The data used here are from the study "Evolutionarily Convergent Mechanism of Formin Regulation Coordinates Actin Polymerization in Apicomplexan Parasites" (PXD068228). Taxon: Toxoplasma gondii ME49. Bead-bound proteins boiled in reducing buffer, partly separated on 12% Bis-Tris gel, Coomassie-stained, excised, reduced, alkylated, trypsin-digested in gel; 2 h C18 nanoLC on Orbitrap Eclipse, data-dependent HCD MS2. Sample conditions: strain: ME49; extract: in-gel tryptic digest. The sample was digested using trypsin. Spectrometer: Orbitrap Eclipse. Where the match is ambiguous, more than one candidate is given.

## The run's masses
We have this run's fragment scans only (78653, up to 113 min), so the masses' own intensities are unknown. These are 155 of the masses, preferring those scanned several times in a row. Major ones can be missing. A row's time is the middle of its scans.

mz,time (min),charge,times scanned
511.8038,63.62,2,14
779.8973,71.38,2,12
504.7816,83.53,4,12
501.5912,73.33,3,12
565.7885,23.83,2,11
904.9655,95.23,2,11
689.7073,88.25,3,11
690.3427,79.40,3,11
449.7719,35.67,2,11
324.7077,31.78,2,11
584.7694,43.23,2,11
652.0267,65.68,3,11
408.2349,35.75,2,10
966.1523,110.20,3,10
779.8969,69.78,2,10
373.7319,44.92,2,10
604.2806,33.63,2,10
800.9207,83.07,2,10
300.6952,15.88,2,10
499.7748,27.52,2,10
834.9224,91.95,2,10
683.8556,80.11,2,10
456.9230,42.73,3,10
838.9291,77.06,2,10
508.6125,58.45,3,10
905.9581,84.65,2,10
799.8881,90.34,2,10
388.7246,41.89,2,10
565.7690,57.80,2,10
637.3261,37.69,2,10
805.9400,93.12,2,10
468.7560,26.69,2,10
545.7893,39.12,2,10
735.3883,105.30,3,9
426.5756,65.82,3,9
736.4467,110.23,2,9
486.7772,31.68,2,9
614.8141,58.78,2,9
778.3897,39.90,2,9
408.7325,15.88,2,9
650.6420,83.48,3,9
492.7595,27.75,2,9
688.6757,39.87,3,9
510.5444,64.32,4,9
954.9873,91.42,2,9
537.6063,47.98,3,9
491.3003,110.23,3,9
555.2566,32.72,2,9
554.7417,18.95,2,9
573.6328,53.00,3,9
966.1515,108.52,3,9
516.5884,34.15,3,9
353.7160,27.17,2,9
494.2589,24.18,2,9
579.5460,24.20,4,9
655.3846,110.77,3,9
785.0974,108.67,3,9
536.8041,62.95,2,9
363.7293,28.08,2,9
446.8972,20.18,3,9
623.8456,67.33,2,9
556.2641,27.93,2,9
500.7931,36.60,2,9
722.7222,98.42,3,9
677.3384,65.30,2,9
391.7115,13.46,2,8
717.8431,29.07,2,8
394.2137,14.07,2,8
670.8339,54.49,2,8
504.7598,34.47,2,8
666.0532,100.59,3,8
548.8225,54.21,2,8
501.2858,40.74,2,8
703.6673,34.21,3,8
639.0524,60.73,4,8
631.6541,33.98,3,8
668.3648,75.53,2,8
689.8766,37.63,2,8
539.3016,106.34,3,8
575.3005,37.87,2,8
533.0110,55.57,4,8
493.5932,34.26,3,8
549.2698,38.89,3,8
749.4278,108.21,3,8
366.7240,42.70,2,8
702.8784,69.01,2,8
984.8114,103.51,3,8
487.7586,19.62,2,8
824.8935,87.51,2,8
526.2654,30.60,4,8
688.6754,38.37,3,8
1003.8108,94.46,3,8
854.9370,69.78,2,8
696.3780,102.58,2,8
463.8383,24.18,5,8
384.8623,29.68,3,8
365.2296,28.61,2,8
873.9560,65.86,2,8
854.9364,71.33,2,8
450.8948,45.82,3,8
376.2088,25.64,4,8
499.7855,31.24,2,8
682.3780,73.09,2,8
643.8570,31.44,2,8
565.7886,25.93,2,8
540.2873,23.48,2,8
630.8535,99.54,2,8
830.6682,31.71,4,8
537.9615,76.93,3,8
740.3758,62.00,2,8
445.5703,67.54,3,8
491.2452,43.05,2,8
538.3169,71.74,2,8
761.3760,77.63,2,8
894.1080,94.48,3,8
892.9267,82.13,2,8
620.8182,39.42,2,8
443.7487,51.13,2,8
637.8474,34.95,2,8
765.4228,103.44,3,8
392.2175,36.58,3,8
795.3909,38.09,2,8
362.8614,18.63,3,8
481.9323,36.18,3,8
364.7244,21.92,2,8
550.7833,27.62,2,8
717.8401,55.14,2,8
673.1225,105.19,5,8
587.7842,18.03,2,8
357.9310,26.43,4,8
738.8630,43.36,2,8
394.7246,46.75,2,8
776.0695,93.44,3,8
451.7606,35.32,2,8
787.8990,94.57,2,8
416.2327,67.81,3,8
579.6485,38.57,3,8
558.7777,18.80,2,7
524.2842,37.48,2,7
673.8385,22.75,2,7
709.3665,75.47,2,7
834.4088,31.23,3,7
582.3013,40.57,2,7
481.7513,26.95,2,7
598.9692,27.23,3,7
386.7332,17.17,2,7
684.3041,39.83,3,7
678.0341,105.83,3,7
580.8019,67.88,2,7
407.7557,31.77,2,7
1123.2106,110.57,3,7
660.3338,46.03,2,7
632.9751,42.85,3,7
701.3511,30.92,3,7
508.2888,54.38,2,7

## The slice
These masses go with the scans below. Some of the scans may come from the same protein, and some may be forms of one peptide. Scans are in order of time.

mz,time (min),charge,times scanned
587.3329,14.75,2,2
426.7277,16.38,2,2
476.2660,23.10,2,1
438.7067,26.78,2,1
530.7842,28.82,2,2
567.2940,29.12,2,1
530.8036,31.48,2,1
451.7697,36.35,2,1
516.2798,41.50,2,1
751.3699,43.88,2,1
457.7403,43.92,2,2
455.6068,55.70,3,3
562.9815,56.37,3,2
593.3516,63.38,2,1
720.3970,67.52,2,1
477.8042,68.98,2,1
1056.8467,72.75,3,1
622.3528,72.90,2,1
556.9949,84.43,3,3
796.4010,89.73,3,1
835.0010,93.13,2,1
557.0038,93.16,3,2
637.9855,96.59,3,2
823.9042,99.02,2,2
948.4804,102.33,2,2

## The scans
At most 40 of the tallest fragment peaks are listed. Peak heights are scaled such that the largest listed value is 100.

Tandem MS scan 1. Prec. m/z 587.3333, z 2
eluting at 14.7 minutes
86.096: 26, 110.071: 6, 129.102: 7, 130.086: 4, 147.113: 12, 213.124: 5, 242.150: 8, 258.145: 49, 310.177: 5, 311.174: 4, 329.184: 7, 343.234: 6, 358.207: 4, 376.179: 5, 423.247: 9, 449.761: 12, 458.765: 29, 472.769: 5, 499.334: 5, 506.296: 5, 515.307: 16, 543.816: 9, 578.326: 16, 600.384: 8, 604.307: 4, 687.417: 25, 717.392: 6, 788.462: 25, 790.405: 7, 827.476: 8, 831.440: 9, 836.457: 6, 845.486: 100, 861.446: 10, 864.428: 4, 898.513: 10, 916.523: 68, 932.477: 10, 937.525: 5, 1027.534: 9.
Top hit: SGLAGTSTRPVK [secure]
Fragment annotation:
147.113: y1+
343.234: y3+
499.334: y4+
600.384: y5+
687.417: y6+
788.462: y7+
845.486: y8+
423.247: y8++
916.523: y9+
458.765: y9++
515.307: y10++
543.816: y11++
258.145: b3+
329.184: b4+
831.440: b9+
129.102: y1-H2O+
130.086: y1-NH3+
827.476: y8-H2O+
898.513: y9-H2O+
449.761: y9-H2O++
506.296: y10-H2O++
311.174: b4-H2O+
578.326: precursor-H2O++
242.150: internal GLA
86.096: imm. L/I

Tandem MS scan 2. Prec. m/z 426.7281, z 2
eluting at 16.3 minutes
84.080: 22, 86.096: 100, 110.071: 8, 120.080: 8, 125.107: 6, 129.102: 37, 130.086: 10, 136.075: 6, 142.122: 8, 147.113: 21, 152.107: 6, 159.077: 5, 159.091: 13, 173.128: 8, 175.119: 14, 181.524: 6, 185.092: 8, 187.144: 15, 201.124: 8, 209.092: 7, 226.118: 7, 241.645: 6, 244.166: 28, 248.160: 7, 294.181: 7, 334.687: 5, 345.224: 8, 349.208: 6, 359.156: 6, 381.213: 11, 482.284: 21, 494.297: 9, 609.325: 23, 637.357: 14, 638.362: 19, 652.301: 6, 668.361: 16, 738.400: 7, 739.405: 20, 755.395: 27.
Top hit: DKDISFK [probable]
Fragment annotation:
147.113: y1+
294.181: y2+
381.213: y3+
494.297: y4+
609.325: y5+
359.156: b3+
129.102: y1-H2O+
130.086: y1-NH3+
226.118: b2-H2O+
84.080: imm. K-NH3
86.096: imm. L/I
120.080: imm. F

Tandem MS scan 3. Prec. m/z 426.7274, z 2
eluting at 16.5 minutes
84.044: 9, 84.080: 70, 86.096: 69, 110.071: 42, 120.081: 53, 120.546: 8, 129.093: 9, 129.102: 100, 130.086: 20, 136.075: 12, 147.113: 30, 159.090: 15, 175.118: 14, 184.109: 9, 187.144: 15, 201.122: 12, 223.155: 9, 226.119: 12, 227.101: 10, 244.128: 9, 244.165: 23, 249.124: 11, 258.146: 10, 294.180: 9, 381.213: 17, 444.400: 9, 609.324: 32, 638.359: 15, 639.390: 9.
The same precursor as scan 2 and at about the same time. Shared peaks include that scan's y1+, y2+, y3+ and y5+.
Top hit: DKDISFK [probable]
Fragment annotation:
147.113: y1+
294.180: y2+
381.213: y3+
609.324: y5+
244.128: b2+
129.102: y1-H2O+
130.086: y1-NH3+
226.119: b2-H2O+
227.101: b2-NH3+
84.080: imm. K-NH3
86.096: imm. L/I
120.081: imm. F

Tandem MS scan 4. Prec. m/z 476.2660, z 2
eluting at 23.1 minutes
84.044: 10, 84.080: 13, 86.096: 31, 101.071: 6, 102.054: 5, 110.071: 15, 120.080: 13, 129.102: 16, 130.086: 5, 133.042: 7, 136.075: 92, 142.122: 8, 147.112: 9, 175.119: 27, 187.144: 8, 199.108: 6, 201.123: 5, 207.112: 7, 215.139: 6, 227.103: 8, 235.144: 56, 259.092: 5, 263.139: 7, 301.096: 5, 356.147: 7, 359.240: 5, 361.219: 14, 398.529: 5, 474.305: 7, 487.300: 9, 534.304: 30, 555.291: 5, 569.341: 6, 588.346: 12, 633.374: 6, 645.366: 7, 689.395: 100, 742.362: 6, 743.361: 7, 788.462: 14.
Top hit: YVTTQLAR [secure]
Fragment annotation:
175.119: y1+
359.240: y3+
487.300: y4+
588.346: y5+
689.395: y6+
788.462: y7+
263.139: b2+
235.144: a2+
201.123: internal VT
84.044: imm. Q-NH3
86.096: imm. L/I
101.071: imm. Q
136.075: imm. Y

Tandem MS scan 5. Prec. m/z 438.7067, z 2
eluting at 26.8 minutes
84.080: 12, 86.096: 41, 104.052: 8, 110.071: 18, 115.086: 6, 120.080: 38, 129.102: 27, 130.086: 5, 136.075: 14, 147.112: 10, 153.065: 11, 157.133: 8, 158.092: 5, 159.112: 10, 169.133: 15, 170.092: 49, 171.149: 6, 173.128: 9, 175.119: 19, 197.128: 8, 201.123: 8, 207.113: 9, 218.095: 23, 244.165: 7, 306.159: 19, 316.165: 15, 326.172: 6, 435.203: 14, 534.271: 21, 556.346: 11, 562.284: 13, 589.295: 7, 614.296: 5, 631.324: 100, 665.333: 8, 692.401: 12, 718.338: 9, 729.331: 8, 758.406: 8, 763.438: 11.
Top hit: NMPVEMR [secure]
Fragment annotation:
175.119: y1+
306.159: y2+
435.203: y3+
534.271: y4+
631.324: y5+
316.165: y5++
158.092: y1-NH3+
614.296: y5-NH3+
218.095: a2+
326.172: internal PVE
104.052: imm. M

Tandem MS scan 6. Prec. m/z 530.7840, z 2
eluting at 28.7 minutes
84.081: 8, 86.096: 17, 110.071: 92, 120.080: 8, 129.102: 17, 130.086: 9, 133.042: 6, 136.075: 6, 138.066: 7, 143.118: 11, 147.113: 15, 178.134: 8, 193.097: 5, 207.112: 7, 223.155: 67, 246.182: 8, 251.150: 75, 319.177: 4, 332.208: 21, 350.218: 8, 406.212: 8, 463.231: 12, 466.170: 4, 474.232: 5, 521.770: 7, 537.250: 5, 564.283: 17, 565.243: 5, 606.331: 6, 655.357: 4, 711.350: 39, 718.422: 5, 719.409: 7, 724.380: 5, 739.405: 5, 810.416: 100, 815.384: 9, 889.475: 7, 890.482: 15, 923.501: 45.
Top hit: HLVFTGC(cam)VK [secure]
Fragment annotation:
147.113: y1+
246.182: y2+
406.212: y3+
463.231: y4+
564.283: y5+
711.350: y6+
810.416: y7+
923.501: y8+
251.150: b2+
350.218: b3+
655.357: b6+
815.384: b7+
129.102: y1-H2O+
130.086: y1-NH3+
332.208: b3-H2O+
319.177: b6-H2O++
223.155: a2+
84.081: imm. K-NH3
86.096: imm. L/I
110.071: imm. H
120.080: imm. F
133.042: imm. C(cam)

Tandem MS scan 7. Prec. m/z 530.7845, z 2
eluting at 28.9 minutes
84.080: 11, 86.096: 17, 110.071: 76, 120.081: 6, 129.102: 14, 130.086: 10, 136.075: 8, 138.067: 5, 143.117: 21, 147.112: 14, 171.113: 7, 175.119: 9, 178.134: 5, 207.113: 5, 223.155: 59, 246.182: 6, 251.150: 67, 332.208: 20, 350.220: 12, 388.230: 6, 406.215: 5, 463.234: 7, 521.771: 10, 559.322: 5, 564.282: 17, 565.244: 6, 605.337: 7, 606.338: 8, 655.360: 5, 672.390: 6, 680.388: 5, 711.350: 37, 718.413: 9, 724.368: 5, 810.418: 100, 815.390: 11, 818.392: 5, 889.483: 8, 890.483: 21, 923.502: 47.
Same precursor as scan 6 and at about the same time. Shared peaks include that scan's y1+, y2+, y3+, y4+, y5+, y6+, y7+ and y8+.
Top hit: HLVFTGC(cam)VK [secure]
Fragment annotation:
147.112: y1+
246.182: y2+
406.215: y3+
463.234: y4+
564.282: y5+
711.350: y6+
810.418: y7+
923.502: y8+
251.150: b2+
350.220: b3+
655.360: b6+
815.390: b7+
129.102: y1-H2O+
130.086: y1-NH3+
332.208: b3-H2O+
223.155: a2+
84.080: imm. K-NH3
86.096: imm. L/I
110.071: imm. H
120.081: imm. F

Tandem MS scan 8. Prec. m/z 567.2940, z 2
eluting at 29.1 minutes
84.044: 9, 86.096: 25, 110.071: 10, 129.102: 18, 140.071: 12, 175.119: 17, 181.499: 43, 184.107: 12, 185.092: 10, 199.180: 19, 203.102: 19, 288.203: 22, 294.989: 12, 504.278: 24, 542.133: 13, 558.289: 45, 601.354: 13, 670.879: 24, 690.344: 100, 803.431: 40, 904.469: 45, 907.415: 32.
Top hit: QTTLGESELR [secure]
Fragment annotation:
175.119: y1+
288.203: y2+
504.278: y4+
690.344: y6+
803.431: y7+
904.469: y8+
558.289: precursor-H2O++
185.092: internal TT-H2O
203.102: internal TT
84.044: imm. E-H2O
86.096: imm. L/I

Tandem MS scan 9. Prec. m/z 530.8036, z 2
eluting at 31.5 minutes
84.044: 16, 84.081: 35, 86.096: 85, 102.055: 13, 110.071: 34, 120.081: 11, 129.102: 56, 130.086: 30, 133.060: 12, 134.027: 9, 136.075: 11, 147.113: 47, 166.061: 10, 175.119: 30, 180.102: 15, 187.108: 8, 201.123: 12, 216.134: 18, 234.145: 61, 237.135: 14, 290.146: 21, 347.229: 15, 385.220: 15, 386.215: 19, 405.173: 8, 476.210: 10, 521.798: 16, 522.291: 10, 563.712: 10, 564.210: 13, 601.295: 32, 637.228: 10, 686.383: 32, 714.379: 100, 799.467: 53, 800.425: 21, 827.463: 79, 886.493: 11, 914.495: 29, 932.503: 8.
Top hit: RIDESLLSK [secure]
Fragment annotation:
147.113: y1+
234.145: y2+
347.229: y3+
385.220: b3+
601.295: b5+
714.379: b6+
827.463: b7+
914.495: b8+
129.102: y1-H2O+
130.086: y1-NH3+
216.134: y2-H2O+
886.493: y8-H2O+
686.383: a6+
799.467: a7+
521.798: precursor-H2O++
522.291: precursor-NH3++
201.123: internal SL
84.044: imm. E-H2O
84.081: imm. K-NH3
86.096: imm. L/I
102.055: imm. E

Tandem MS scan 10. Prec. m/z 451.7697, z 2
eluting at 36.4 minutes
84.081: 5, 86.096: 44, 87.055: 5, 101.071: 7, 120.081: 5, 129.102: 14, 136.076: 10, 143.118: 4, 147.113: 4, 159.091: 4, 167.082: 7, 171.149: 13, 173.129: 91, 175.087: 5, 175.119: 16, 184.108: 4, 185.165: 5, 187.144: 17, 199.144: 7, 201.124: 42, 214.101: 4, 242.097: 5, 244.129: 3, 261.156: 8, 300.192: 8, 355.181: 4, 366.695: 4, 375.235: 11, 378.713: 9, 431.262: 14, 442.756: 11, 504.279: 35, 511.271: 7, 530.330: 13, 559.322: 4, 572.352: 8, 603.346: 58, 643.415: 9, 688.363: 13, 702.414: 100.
Top hit: SIVVEVTR [secure]
Fragment annotation:
175.119: y1+
375.235: y3+
504.279: y4+
603.346: y5+
702.414: y6+
201.124: b2+
300.192: b3+
244.129: y4-NH3++
173.129: a2+
171.149: internal VV-CO
199.144: internal VV
86.096: imm. L/I

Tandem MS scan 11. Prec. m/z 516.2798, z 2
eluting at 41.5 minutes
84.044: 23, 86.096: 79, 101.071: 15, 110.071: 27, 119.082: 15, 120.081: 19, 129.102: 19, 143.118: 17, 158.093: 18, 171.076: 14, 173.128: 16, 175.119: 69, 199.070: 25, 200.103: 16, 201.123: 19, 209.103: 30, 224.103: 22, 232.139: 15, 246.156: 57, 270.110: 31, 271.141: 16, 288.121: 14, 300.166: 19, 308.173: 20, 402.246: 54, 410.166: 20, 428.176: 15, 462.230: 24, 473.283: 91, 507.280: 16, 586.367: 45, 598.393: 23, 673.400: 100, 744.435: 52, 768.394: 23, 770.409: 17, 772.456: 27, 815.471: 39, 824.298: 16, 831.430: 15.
Top hit: ESAASLAGLGR [secure]
Fragment annotation:
175.119: y1+
232.139: y2+
402.246: y4+
473.283: y5+
586.367: y6+
673.400: y7+
744.435: y8+
815.471: y9+
288.121: b3+
158.093: y1-NH3+
199.070: b2-H2O+
270.110: b3-H2O+
428.176: b5-H2O+
173.128: internal SL-CO
201.123: internal SL
84.044: imm. E-H2O
86.096: imm. L/I

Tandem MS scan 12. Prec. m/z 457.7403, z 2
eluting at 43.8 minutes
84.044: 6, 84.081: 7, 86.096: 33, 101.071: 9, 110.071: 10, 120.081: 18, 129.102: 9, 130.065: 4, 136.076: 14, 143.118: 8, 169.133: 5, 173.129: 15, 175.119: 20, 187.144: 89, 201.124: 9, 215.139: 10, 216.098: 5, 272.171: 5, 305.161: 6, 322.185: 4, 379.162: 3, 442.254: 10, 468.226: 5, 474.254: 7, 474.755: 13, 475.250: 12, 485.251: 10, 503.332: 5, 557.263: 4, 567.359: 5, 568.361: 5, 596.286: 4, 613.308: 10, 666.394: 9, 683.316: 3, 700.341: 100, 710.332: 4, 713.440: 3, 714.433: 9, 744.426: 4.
Top hit: TLSQYFR [secure]
Fragment annotation:
175.119: y1+
322.185: y2+
485.251: y3+
613.308: y4+
700.341: y5+
215.139: b2+
305.161: y2-NH3+
468.226: y3-NH3+
596.286: y4-NH3+
683.316: y5-NH3+
187.144: a2+
173.129: internal LS-CO
201.124: internal LS
216.098: internal SQ
379.162: internal SQY
84.044: imm. Q-NH3
86.096: imm. L/I
101.071: imm. Q
120.081: imm. F
136.076: imm. Y

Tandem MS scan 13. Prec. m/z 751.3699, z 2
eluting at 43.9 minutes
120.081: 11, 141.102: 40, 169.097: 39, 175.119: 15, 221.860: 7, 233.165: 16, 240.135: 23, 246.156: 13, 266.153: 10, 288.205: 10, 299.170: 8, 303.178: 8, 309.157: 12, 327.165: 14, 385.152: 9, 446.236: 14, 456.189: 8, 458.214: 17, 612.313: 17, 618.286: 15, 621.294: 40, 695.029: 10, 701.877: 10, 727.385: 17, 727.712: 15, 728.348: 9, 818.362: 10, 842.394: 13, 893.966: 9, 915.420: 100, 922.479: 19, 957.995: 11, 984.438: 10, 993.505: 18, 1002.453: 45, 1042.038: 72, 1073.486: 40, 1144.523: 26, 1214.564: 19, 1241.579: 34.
Top hit: FLPAASPAEGDAEAR [secure]
Fragment annotation:
175.119: y1+
246.156: y2+
446.236: y4+
618.286: y6+
818.362: y8+
915.420: y9+
458.214: y9++
1002.453: y10+
1073.486: y11+
1144.523: y12+
1241.579: y13+
621.294: y13++
984.438: y10-H2O+
233.165: a2+
141.102: internal PA-CO
169.097: internal PA
240.135: internal PAA
327.165: internal PAAS
120.081: imm. F

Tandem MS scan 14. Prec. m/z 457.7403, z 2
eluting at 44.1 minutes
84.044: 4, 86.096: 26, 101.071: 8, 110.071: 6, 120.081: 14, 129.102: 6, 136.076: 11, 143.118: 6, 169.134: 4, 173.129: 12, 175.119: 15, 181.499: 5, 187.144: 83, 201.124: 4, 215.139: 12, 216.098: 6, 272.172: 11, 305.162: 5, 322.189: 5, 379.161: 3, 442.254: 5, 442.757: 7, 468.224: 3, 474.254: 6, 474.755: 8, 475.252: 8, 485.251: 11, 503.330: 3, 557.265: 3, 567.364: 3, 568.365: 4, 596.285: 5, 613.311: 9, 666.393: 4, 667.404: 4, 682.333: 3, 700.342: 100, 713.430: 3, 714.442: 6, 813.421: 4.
The same precursor as scan 12 and at about the same time. Shared peaks include that scan's b2+, y1+, y2+, y3+, y4+ and y5+.
Top hit: TLSQYFR [secure]
Fragment annotation:
175.119: y1+
322.189: y2+
485.251: y3+
613.311: y4+
700.342: y5+
813.421: y6+
215.139: b2+
305.162: y2-NH3+
468.224: y3-NH3+
596.285: y4-NH3+
682.333: y5-H2O+
187.144: a2+
173.129: internal LS-CO
201.124: internal LS
216.098: internal SQ
379.161: internal SQY
84.044: imm. Q-NH3
86.096: imm. L/I
101.071: imm. Q
120.081: imm. F
136.076: imm. Y

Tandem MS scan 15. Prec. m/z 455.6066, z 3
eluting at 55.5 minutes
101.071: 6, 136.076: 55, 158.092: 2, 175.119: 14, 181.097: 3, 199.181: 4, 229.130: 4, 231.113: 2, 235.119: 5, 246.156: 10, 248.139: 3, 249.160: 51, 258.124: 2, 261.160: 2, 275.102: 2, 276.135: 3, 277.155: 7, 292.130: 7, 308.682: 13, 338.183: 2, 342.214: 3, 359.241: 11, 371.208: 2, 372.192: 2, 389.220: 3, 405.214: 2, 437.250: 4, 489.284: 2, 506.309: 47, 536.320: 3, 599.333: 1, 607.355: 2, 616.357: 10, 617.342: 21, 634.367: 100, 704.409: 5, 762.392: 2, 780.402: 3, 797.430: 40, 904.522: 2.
Top hit: LLPHTVPAVVYR [secure]
Fragment annotation:
175.119: y1+
338.183: y2+
437.250: y3+
536.320: y4+
607.355: y5+
704.409: y6+
904.522: y8+
158.092: y1-NH3+
199.181: a2+
136.076: imm. Y
Likely interfering peptide: LYQFLAR [z=2] - y2+ 246.156, b2+ 277.155, y3+ 359.241, b3+ 405.214, y4+ 506.309, y5+ 634.367, y6+ 797.430

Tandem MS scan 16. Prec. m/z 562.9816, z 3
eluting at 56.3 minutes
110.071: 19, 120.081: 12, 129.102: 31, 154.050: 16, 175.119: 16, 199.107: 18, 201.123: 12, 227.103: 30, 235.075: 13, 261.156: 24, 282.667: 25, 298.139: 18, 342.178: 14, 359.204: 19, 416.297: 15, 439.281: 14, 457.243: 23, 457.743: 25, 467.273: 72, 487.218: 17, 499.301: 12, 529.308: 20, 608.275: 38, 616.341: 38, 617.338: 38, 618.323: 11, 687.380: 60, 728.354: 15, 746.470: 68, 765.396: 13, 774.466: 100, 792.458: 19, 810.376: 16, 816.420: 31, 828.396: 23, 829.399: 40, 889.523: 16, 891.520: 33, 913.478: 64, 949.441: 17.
Top hit: RPNVPPLPEASGLPSR [secure]
Fragment annotation:
175.119: y1+
359.204: y3+
529.308: y5+
616.341: y6+
687.380: y7+
816.420: y8+
913.478: y9+
457.243: y9++
467.273: b4+
282.667: b5++
774.466: b7+
342.178: y3-NH3+
439.281: a4+
746.470: a7+
199.107: internal PE-CO
227.103: internal PE
298.139: internal PEA
457.743: y9++ isotope

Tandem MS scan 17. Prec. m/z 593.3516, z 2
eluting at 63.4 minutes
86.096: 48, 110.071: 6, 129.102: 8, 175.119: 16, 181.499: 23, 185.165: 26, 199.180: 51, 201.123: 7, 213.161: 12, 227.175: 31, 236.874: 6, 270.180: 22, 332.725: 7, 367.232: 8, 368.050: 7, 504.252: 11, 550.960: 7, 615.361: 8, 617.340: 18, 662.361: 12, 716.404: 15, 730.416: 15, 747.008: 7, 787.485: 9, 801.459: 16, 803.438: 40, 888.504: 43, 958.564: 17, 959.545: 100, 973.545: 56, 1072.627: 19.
Top hit: LLASALLNQSR [secure]
Fragment annotation:
175.119: y1+
504.252: y4+
617.340: y5+
730.416: y6+
801.459: y7+
888.504: y8+
959.545: y9+
1072.627: y10+
227.175: b2+
367.232: b4-H2O+
199.180: a2+
86.096: imm. L/I

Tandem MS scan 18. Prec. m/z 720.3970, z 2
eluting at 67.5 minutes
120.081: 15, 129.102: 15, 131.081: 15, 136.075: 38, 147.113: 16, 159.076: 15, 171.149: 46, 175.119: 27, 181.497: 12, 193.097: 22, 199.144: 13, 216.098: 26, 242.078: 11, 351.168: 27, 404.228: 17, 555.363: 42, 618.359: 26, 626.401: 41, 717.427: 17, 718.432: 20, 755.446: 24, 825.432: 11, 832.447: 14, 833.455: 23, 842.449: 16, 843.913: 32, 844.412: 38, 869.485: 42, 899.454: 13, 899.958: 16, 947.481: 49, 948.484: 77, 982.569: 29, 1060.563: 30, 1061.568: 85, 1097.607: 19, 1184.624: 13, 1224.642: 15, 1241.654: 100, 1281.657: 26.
Top hit: VVGSDLNEAPLGLR [secure]
Fragment annotation:
175.119: y1+
555.363: y5+
626.401: y6+
755.446: y7+
869.485: y8+
982.569: y9+
1097.607: y10+
1184.624: y11+
1241.654: y12+
199.144: b2+
171.149: a2+

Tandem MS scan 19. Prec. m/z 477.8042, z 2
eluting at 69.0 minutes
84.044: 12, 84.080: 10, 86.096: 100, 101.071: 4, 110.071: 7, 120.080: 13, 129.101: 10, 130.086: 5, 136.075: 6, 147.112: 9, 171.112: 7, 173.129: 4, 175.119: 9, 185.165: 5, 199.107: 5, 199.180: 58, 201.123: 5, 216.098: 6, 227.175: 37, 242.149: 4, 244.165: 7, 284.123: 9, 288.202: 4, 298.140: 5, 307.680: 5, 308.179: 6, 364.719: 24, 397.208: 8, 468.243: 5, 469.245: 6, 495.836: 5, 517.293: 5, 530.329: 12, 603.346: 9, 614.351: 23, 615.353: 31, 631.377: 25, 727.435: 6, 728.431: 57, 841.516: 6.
Top hit: LLPTEILR [secure]
Fragment annotation:
175.119: y1+
288.202: y2+
530.329: y4+
631.377: y5+
728.431: y6+
364.719: y6++
841.516: y7+
227.175: b2+
614.351: y5-NH3+
307.680: y5-NH3++
199.180: a2+
171.112: internal PT-CO
199.107: internal PT
84.044: imm. E-H2O
86.096: imm. L/I

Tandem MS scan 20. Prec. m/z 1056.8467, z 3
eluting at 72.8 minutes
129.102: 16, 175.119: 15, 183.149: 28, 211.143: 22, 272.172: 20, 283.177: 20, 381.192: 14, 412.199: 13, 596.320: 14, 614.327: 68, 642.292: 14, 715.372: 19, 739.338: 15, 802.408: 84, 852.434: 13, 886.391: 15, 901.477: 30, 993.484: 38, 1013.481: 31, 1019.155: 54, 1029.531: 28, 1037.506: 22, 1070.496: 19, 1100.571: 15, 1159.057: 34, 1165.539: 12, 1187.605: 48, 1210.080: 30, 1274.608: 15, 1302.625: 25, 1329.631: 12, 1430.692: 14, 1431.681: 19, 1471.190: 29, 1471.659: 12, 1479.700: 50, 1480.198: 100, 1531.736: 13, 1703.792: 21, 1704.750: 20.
Top hit: LPPWQETPFSPGKGDTQDSAQVSTPSGTPR [secure]
Fragment annotation:
175.119: y1+
272.172: y2+
614.327: y6+
715.372: y7+
802.408: y8+
901.477: y9+
1029.531: y10+
1100.571: y11+
1187.605: y12+
1302.625: y13+
1430.692: y14+
1531.736: y15+
1703.792: y17+
993.484: y20++
1159.057: y23++
1479.700: y28++
1019.155: y29+++
211.143: b2+
852.434: b7+
1070.496: b20++
596.320: y6-H2O+
1329.631: y26-NH3++
1471.190: y28-NH3++
183.149: a2+
283.177: internal PGK
381.192: internal PPW
412.199: internal PWQ
642.292: internal PWQET
739.338: internal PPWQET
1480.198: y28++ isotope

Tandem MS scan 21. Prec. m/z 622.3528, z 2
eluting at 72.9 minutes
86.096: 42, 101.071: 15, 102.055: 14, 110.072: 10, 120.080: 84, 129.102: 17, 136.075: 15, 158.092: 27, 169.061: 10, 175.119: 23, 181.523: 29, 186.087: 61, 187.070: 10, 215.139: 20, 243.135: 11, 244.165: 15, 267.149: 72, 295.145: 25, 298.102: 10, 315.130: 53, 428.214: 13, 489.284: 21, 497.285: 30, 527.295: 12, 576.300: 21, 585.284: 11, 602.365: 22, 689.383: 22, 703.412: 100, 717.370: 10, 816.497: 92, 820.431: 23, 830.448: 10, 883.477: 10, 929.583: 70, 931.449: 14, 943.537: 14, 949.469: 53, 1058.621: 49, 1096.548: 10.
Top hit: NAELITLSNLR [secure]
Fragment annotation:
175.119: y1+
489.284: y4+
602.365: y5+
703.412: y6+
816.497: y7+
929.583: y8+
1058.621: y9+
186.087: b2+
315.130: b3+
428.214: b4+
169.061: b2-NH3+
298.102: b3-NH3+
158.092: a2+
215.139: internal IT
243.135: internal EL
86.096: imm. L/I
102.055: imm. E

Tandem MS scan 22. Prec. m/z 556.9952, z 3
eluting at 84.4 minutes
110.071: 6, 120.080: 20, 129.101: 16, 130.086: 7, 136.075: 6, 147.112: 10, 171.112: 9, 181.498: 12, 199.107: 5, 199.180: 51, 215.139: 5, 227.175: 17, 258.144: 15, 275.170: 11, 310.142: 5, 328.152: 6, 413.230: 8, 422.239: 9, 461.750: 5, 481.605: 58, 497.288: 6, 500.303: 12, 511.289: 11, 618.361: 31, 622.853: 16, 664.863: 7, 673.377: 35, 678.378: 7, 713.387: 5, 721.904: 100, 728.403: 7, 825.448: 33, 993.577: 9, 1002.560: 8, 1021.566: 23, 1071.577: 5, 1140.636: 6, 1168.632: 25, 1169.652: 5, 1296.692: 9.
Top hit: LLPTEILRDPVFQK [secure]
Fragment annotation:
147.112: y1+
275.170: y2+
422.239: y3+
618.361: y5+
622.853: y10++
673.377: y11++
721.904: y12++
481.605: y12+++
227.175: b2+
129.101: y1-H2O+
130.086: y1-NH3+
258.144: y2-NH3+
664.863: y11-NH3++
713.387: y12-NH3++
199.180: a2+
171.112: internal PT-CO
199.107: internal PT
310.142: internal PTE-H2O
328.152: internal PTE
120.080: imm. F

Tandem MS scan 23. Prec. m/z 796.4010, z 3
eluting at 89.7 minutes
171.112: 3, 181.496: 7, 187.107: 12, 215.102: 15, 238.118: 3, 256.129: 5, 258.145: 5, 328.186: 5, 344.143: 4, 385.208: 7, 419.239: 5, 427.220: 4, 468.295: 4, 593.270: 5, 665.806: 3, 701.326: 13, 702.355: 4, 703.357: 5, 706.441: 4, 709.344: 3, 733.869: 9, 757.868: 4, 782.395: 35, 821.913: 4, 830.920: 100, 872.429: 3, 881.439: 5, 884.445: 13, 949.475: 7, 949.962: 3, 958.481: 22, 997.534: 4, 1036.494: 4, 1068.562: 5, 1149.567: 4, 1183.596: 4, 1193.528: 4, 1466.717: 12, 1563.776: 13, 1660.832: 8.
Top hit: DVIGSPGTPPPWDAISEEAHAIK [secure]
Fragment annotation:
468.295: y4+
884.445: y8+
997.534: y9+
1068.562: y10+
1183.596: y11+
1466.717: y13+
733.869: y13++
1563.776: y14+
782.395: y14++
1660.832: y15+
830.920: y15++
881.439: y16++
958.481: y18++
215.102: b2+
328.186: b3+
385.208: b4+
821.913: y15-H2O++
872.429: y16-H2O++
949.475: y18-H2O++
949.962: y18-NH3++
709.344: b8-H2O+
187.107: a2+
171.112: internal IG
238.118: internal PGT-H2O
256.129: internal PGT
258.145: internal IGS
593.270: internal PPPWD

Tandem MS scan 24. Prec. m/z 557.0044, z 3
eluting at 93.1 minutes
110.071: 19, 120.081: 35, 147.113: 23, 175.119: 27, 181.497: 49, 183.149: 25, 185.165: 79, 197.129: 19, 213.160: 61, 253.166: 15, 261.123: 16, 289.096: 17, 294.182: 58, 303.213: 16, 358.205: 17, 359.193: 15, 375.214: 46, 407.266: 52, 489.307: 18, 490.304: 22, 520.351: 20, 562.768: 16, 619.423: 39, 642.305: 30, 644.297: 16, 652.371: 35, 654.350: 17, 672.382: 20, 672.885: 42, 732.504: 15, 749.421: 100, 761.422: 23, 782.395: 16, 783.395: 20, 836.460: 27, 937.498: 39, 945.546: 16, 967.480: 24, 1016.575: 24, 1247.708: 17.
Top hit: IVLPPVITSPYLQTK [secure]
Fragment annotation:
147.113: y1+
489.307: y4+
652.371: y5+
749.421: y6+
375.214: y6++
836.460: y7+
937.498: y8+
672.382: y12++
213.160: b2+
520.351: b5+
619.423: b6+
732.504: b7+
358.205: y3-H2O+
359.193: y3-NH3+
185.165: a2+
197.129: internal PV
261.123: internal PY
294.182: internal PPV
407.266: internal VLPP

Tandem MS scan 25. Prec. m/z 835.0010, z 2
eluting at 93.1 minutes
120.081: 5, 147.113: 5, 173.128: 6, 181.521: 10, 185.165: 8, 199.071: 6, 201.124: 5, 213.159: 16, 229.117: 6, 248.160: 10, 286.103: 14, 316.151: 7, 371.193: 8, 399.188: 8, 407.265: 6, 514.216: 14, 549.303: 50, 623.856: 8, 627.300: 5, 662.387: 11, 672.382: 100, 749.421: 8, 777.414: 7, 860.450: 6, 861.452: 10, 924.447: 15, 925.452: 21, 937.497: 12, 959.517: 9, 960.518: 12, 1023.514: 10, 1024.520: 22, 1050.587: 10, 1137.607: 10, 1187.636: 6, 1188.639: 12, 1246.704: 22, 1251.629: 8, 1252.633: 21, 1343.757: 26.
Same neutral mass as scan 24, at another charge and at about the same time. The peaks in common include scan 24's b2+, y1+, y6+, y8+ and y12++.
Top hit: IVLPPVITSPYLQTK [secure]
Fragment annotation:
147.113: y1+
248.160: y2+
749.421: y6+
937.497: y8+
1050.587: y9+
1246.704: y11+
623.856: y11++
1343.757: y12+
672.382: y12++
213.159: b2+
185.165: a2+
407.265: internal VLPP
Likely interfering peptide: ESSIDLVM(ox)DLPGFTK [z=2] - y5+ 549.303, y6+ 662.387, y7+ 777.414, y8+ 924.447, y9+ 1023.514, y11+ 1251.629

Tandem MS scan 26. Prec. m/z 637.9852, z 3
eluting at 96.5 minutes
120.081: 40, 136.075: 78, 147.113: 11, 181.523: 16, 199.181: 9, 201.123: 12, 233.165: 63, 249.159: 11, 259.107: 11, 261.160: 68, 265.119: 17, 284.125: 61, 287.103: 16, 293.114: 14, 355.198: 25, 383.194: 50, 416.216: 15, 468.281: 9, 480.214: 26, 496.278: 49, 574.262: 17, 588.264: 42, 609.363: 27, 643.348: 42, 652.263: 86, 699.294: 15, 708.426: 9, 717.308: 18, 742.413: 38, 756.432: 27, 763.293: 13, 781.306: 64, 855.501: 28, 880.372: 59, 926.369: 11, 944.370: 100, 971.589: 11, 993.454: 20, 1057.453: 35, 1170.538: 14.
Top hit: FLVPADVLIYEGDGM(ox)EK [secure]
Fragment annotation:
147.113: y1+
480.214: y4+
652.263: y6+
781.306: y7+
944.370: y8+
1057.453: y9+
1170.538: y10+
261.160: b2+
643.348: b6+
742.413: b7+
855.501: b8+
416.216: y4-CH4SO+
588.264: y6-CH4SO+
717.308: y7-CH4SO+
763.293: y7-H2O+
880.372: y8-CH4SO+
993.454: y9-CH4SO+
233.165: a2+
265.119: internal YE-CO
284.125: internal PAD
293.114: internal YE
383.194: internal VPAD
496.278: internal PADVL
609.363: internal PADVLI
120.081: imm. F
136.075: imm. Y

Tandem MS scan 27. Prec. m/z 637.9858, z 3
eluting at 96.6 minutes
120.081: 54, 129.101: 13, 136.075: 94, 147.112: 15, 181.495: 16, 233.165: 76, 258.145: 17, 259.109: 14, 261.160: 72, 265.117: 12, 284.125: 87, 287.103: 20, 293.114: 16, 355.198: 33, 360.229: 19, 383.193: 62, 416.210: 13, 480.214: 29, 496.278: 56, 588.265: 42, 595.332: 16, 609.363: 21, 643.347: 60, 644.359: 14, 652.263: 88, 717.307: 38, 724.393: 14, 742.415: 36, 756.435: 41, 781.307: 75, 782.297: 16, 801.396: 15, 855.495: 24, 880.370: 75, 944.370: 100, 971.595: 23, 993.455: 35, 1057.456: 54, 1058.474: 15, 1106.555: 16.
The same precursor as scan 26 and at about the same time. The peaks in common include that scan's b7+, b8+, y1+, y4+, y6+, y7+, y8+ and y9+.
Top hit: FLVPADVLIYEGDGM(ox)EK [secure]
Fragment annotation:
147.112: y1+
480.214: y4+
652.263: y6+
781.307: y7+
944.370: y8+
1057.456: y9+
261.160: b2+
360.229: b3+
643.347: b6+
742.415: b7+
855.495: b8+
129.101: y1-H2O+
258.145: y2-H2O+
588.265: y6-CH4SO+
717.307: y7-CH4SO+
880.370: y8-CH4SO+
993.455: y9-CH4SO+
233.165: a2+
265.117: internal YE-CO
284.125: internal PAD
293.114: internal YE
383.193: internal VPAD
496.278: internal PADVL
609.363: internal PADVLI
120.081: imm. F
136.075: imm. Y

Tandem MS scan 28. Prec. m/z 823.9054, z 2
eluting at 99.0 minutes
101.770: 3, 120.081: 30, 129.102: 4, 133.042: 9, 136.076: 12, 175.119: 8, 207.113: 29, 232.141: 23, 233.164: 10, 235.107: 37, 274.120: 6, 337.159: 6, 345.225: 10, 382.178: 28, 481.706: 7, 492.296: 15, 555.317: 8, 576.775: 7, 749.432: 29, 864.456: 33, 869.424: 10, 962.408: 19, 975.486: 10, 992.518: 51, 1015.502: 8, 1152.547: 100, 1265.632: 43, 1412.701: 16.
Top hit: SFFLC(cam)QDGSLFLGR [secure]
Fragment annotation:
175.119: y1+
232.141: y2+
345.225: y3+
492.296: y4+
749.432: y7+
864.456: y8+
992.518: y9+
1152.547: y10+
576.775: y10++
1265.632: y11+
1412.701: y12+
235.107: b2+
382.178: b3+
975.486: y9-NH3+
207.113: a2+
274.120: internal LC(cam)
120.081: imm. F
133.042: imm. C(cam)

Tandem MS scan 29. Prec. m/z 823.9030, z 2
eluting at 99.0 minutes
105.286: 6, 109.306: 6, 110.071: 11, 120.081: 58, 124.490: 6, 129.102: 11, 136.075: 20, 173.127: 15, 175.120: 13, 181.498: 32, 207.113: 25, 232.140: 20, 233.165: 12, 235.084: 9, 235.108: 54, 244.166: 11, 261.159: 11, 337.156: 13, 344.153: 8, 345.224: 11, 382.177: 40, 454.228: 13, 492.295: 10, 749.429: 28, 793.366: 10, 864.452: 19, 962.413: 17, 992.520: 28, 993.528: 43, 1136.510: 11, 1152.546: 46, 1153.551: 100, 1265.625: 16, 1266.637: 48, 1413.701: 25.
The same precursor as scan 28 and at about the same time. Recurring here: that scan's y2+, y3+, y4+, y7+, y8+, y9+, y10+ and y11+.
Top hit: SFFLC(cam)QDGSLFLGR [secure]
Fragment annotation:
175.120: y1+
232.140: y2+
345.224: y3+
492.295: y4+
749.429: y7+
864.452: y8+
992.520: y9+
1152.546: y10+
1265.625: y11+
235.108: b2+
382.177: b3+
207.113: a2+
233.165: internal FL-CO
261.159: internal FL
120.081: imm. F

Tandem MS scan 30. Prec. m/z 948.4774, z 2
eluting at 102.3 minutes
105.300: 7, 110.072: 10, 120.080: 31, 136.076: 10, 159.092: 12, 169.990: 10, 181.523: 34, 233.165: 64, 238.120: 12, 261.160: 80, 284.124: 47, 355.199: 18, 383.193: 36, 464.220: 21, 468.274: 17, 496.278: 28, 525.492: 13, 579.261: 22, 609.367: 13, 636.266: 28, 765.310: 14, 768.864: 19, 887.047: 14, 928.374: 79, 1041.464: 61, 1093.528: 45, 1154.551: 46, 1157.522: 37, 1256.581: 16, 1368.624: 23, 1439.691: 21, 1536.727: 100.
Relative to scan 26, the neutral mass is about 15.99 Da lighter. The peaks in common include that scan's b2+. Moved by the same mass: that scan's y4+ to 464.220, y6+ to 636.266, y7+ to 765.310, y8+ to 928.374, y9+ to 1041.464.
Top hit: FLVPADVLIYEGDGMEK [secure]
Fragment annotation:
464.220: y4+
636.266: y6+
765.310: y7+
928.374: y8+
1041.464: y9+
1154.551: y10+
1368.624: y12+
1439.691: y13+
1536.727: y14+
768.864: y14++
261.160: b2+
233.165: a2+
284.124: internal PAD
383.193: internal VPAD
496.278: internal PADVL
609.367: internal PADVLI
120.080: imm. F
136.076: imm. Y

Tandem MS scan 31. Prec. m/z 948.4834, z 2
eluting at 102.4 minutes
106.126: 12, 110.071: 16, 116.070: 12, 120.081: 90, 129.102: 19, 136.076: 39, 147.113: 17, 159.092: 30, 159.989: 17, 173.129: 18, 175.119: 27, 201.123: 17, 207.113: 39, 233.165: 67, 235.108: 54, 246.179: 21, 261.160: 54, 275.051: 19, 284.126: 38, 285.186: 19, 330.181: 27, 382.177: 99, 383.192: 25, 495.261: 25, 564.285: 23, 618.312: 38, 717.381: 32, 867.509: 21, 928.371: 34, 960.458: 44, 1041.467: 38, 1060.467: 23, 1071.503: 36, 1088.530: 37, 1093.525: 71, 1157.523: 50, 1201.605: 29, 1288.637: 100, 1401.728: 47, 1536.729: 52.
Top hit: SFFLLSLQNEVNEEVK [probable]
Fragment annotation:
147.113: y1+
246.179: y2+
618.312: y5+
717.381: y6+
960.458: y8+
1088.530: y9+
1201.605: y10+
1288.637: y11+
1401.728: y12+
235.108: b2+
382.177: b3+
495.261: b4+
129.102: y1-H2O+
1071.503: y9-NH3+
207.113: a2+
173.129: internal LS-CO
201.123: internal LS
233.165: internal FL-CO
261.160: internal FL
120.081: imm. F

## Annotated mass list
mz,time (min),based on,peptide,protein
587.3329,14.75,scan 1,SGLAGTSTRPVK,Polo kinase (S8F7N5)
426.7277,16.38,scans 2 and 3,DKDISFK,Polo kinase (S8F7N5)
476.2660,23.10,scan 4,YVTTQLAR,"Zinc finger, C3HC4 type (RING finger) domain-containing protein (S8F101)"
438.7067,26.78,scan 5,NMPVEMR,Polo kinase (S8F7N5)
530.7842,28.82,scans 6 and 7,HLVFTGC(cam)VK,Polo kinase (S8F7N5)
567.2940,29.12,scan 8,QTTLGESELR,"Zinc finger, C3HC4 type (RING finger) domain-containing protein (S8F101)"
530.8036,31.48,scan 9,RIDESLLSK,"Zinc finger, C3HC4 type (RING finger) domain-containing protein (S8F101)"
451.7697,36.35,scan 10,SIVVEVTR,Polo kinase (S8F7N5)
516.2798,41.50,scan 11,ESAASLAGLGR,"Zinc finger, C3HC4 type (RING finger) domain-containing protein (S8F101)"
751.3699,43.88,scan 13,FLPAASPAEGDAEAR,"Zinc finger, C3HC4 type (RING finger) domain-containing protein (S8F101)"
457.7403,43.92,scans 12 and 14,TLSQYFR,Polo kinase (S8F7N5)
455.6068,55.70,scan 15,LLPHTVPAVVYR,Polo kinase (S8F7N5)
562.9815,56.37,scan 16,RPNVPPLPEASGLPSR,Polo kinase (S8F7N5)
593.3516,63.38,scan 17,LLASALLNQSR,"Zinc finger, C3HC4 type (RING finger) domain-containing protein (S8F101)"
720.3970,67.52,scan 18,VVGSDLNEAPLGLR,"Zinc finger, C3HC4 type (RING finger) domain-containing protein (S8F101)"
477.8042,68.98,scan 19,LLPTEILR,Polo kinase (S8F7N5)
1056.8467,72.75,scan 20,LPPWQETPFSPGKGDTQDSAQVSTPSGTPR,Polo kinase (S8F7N5)
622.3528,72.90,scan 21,NAELITLSNLR,"Zinc finger, C3HC4 type (RING finger) domain-containing protein (S8F101)"
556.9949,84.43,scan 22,LLPTEILRDPVFQK,Polo kinase (S8F7N5)
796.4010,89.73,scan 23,DVIGSPGTPPPWDAISEEAHAIK,Polo kinase (S8F7N5)
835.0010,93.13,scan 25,IVLPPVITSPYLQTK,Polo kinase (S8F7N5)
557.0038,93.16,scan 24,IVLPPVITSPYLQTK,Polo kinase (S8F7N5)
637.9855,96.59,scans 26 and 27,FLVPADVLIYEGDGM(ox)EK,Polo kinase (S8F7N5)
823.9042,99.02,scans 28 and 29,SFFLC(cam)QDGSLFLGR,Polo kinase (S8F7N5)
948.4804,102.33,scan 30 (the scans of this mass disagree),FLVPADVLIYEGDGMEK,Polo kinase (S8F7N5)

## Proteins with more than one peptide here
- Scans 1, 2, 3, 5, 6, 7, 10, 12, 14, 15, 16, 19, 20, 22, 23, 24, 25, 26, 27, 28, 29 and 30: 15 peptides of Polo kinase (TGME49_252500, S8F7N5). These scans cover residues 100-145, 173-179, 339-345, 367-374, 391-425, 429-445, 528-541, 613-627, 630-657 and 672-685 of its 697 residues.
- Scans 4, 8, 9, 11, 13, 17, 18 and 21: 8 peptides of Zinc finger, C3HC4 type (RING finger) domain-containing protein (TGME49_226780, S8F101). These scans cover residues 206-216, 627-645, 723-733, 741-755, 994-1001, 1062-1072 and 1275-1288 of its 1440 residues.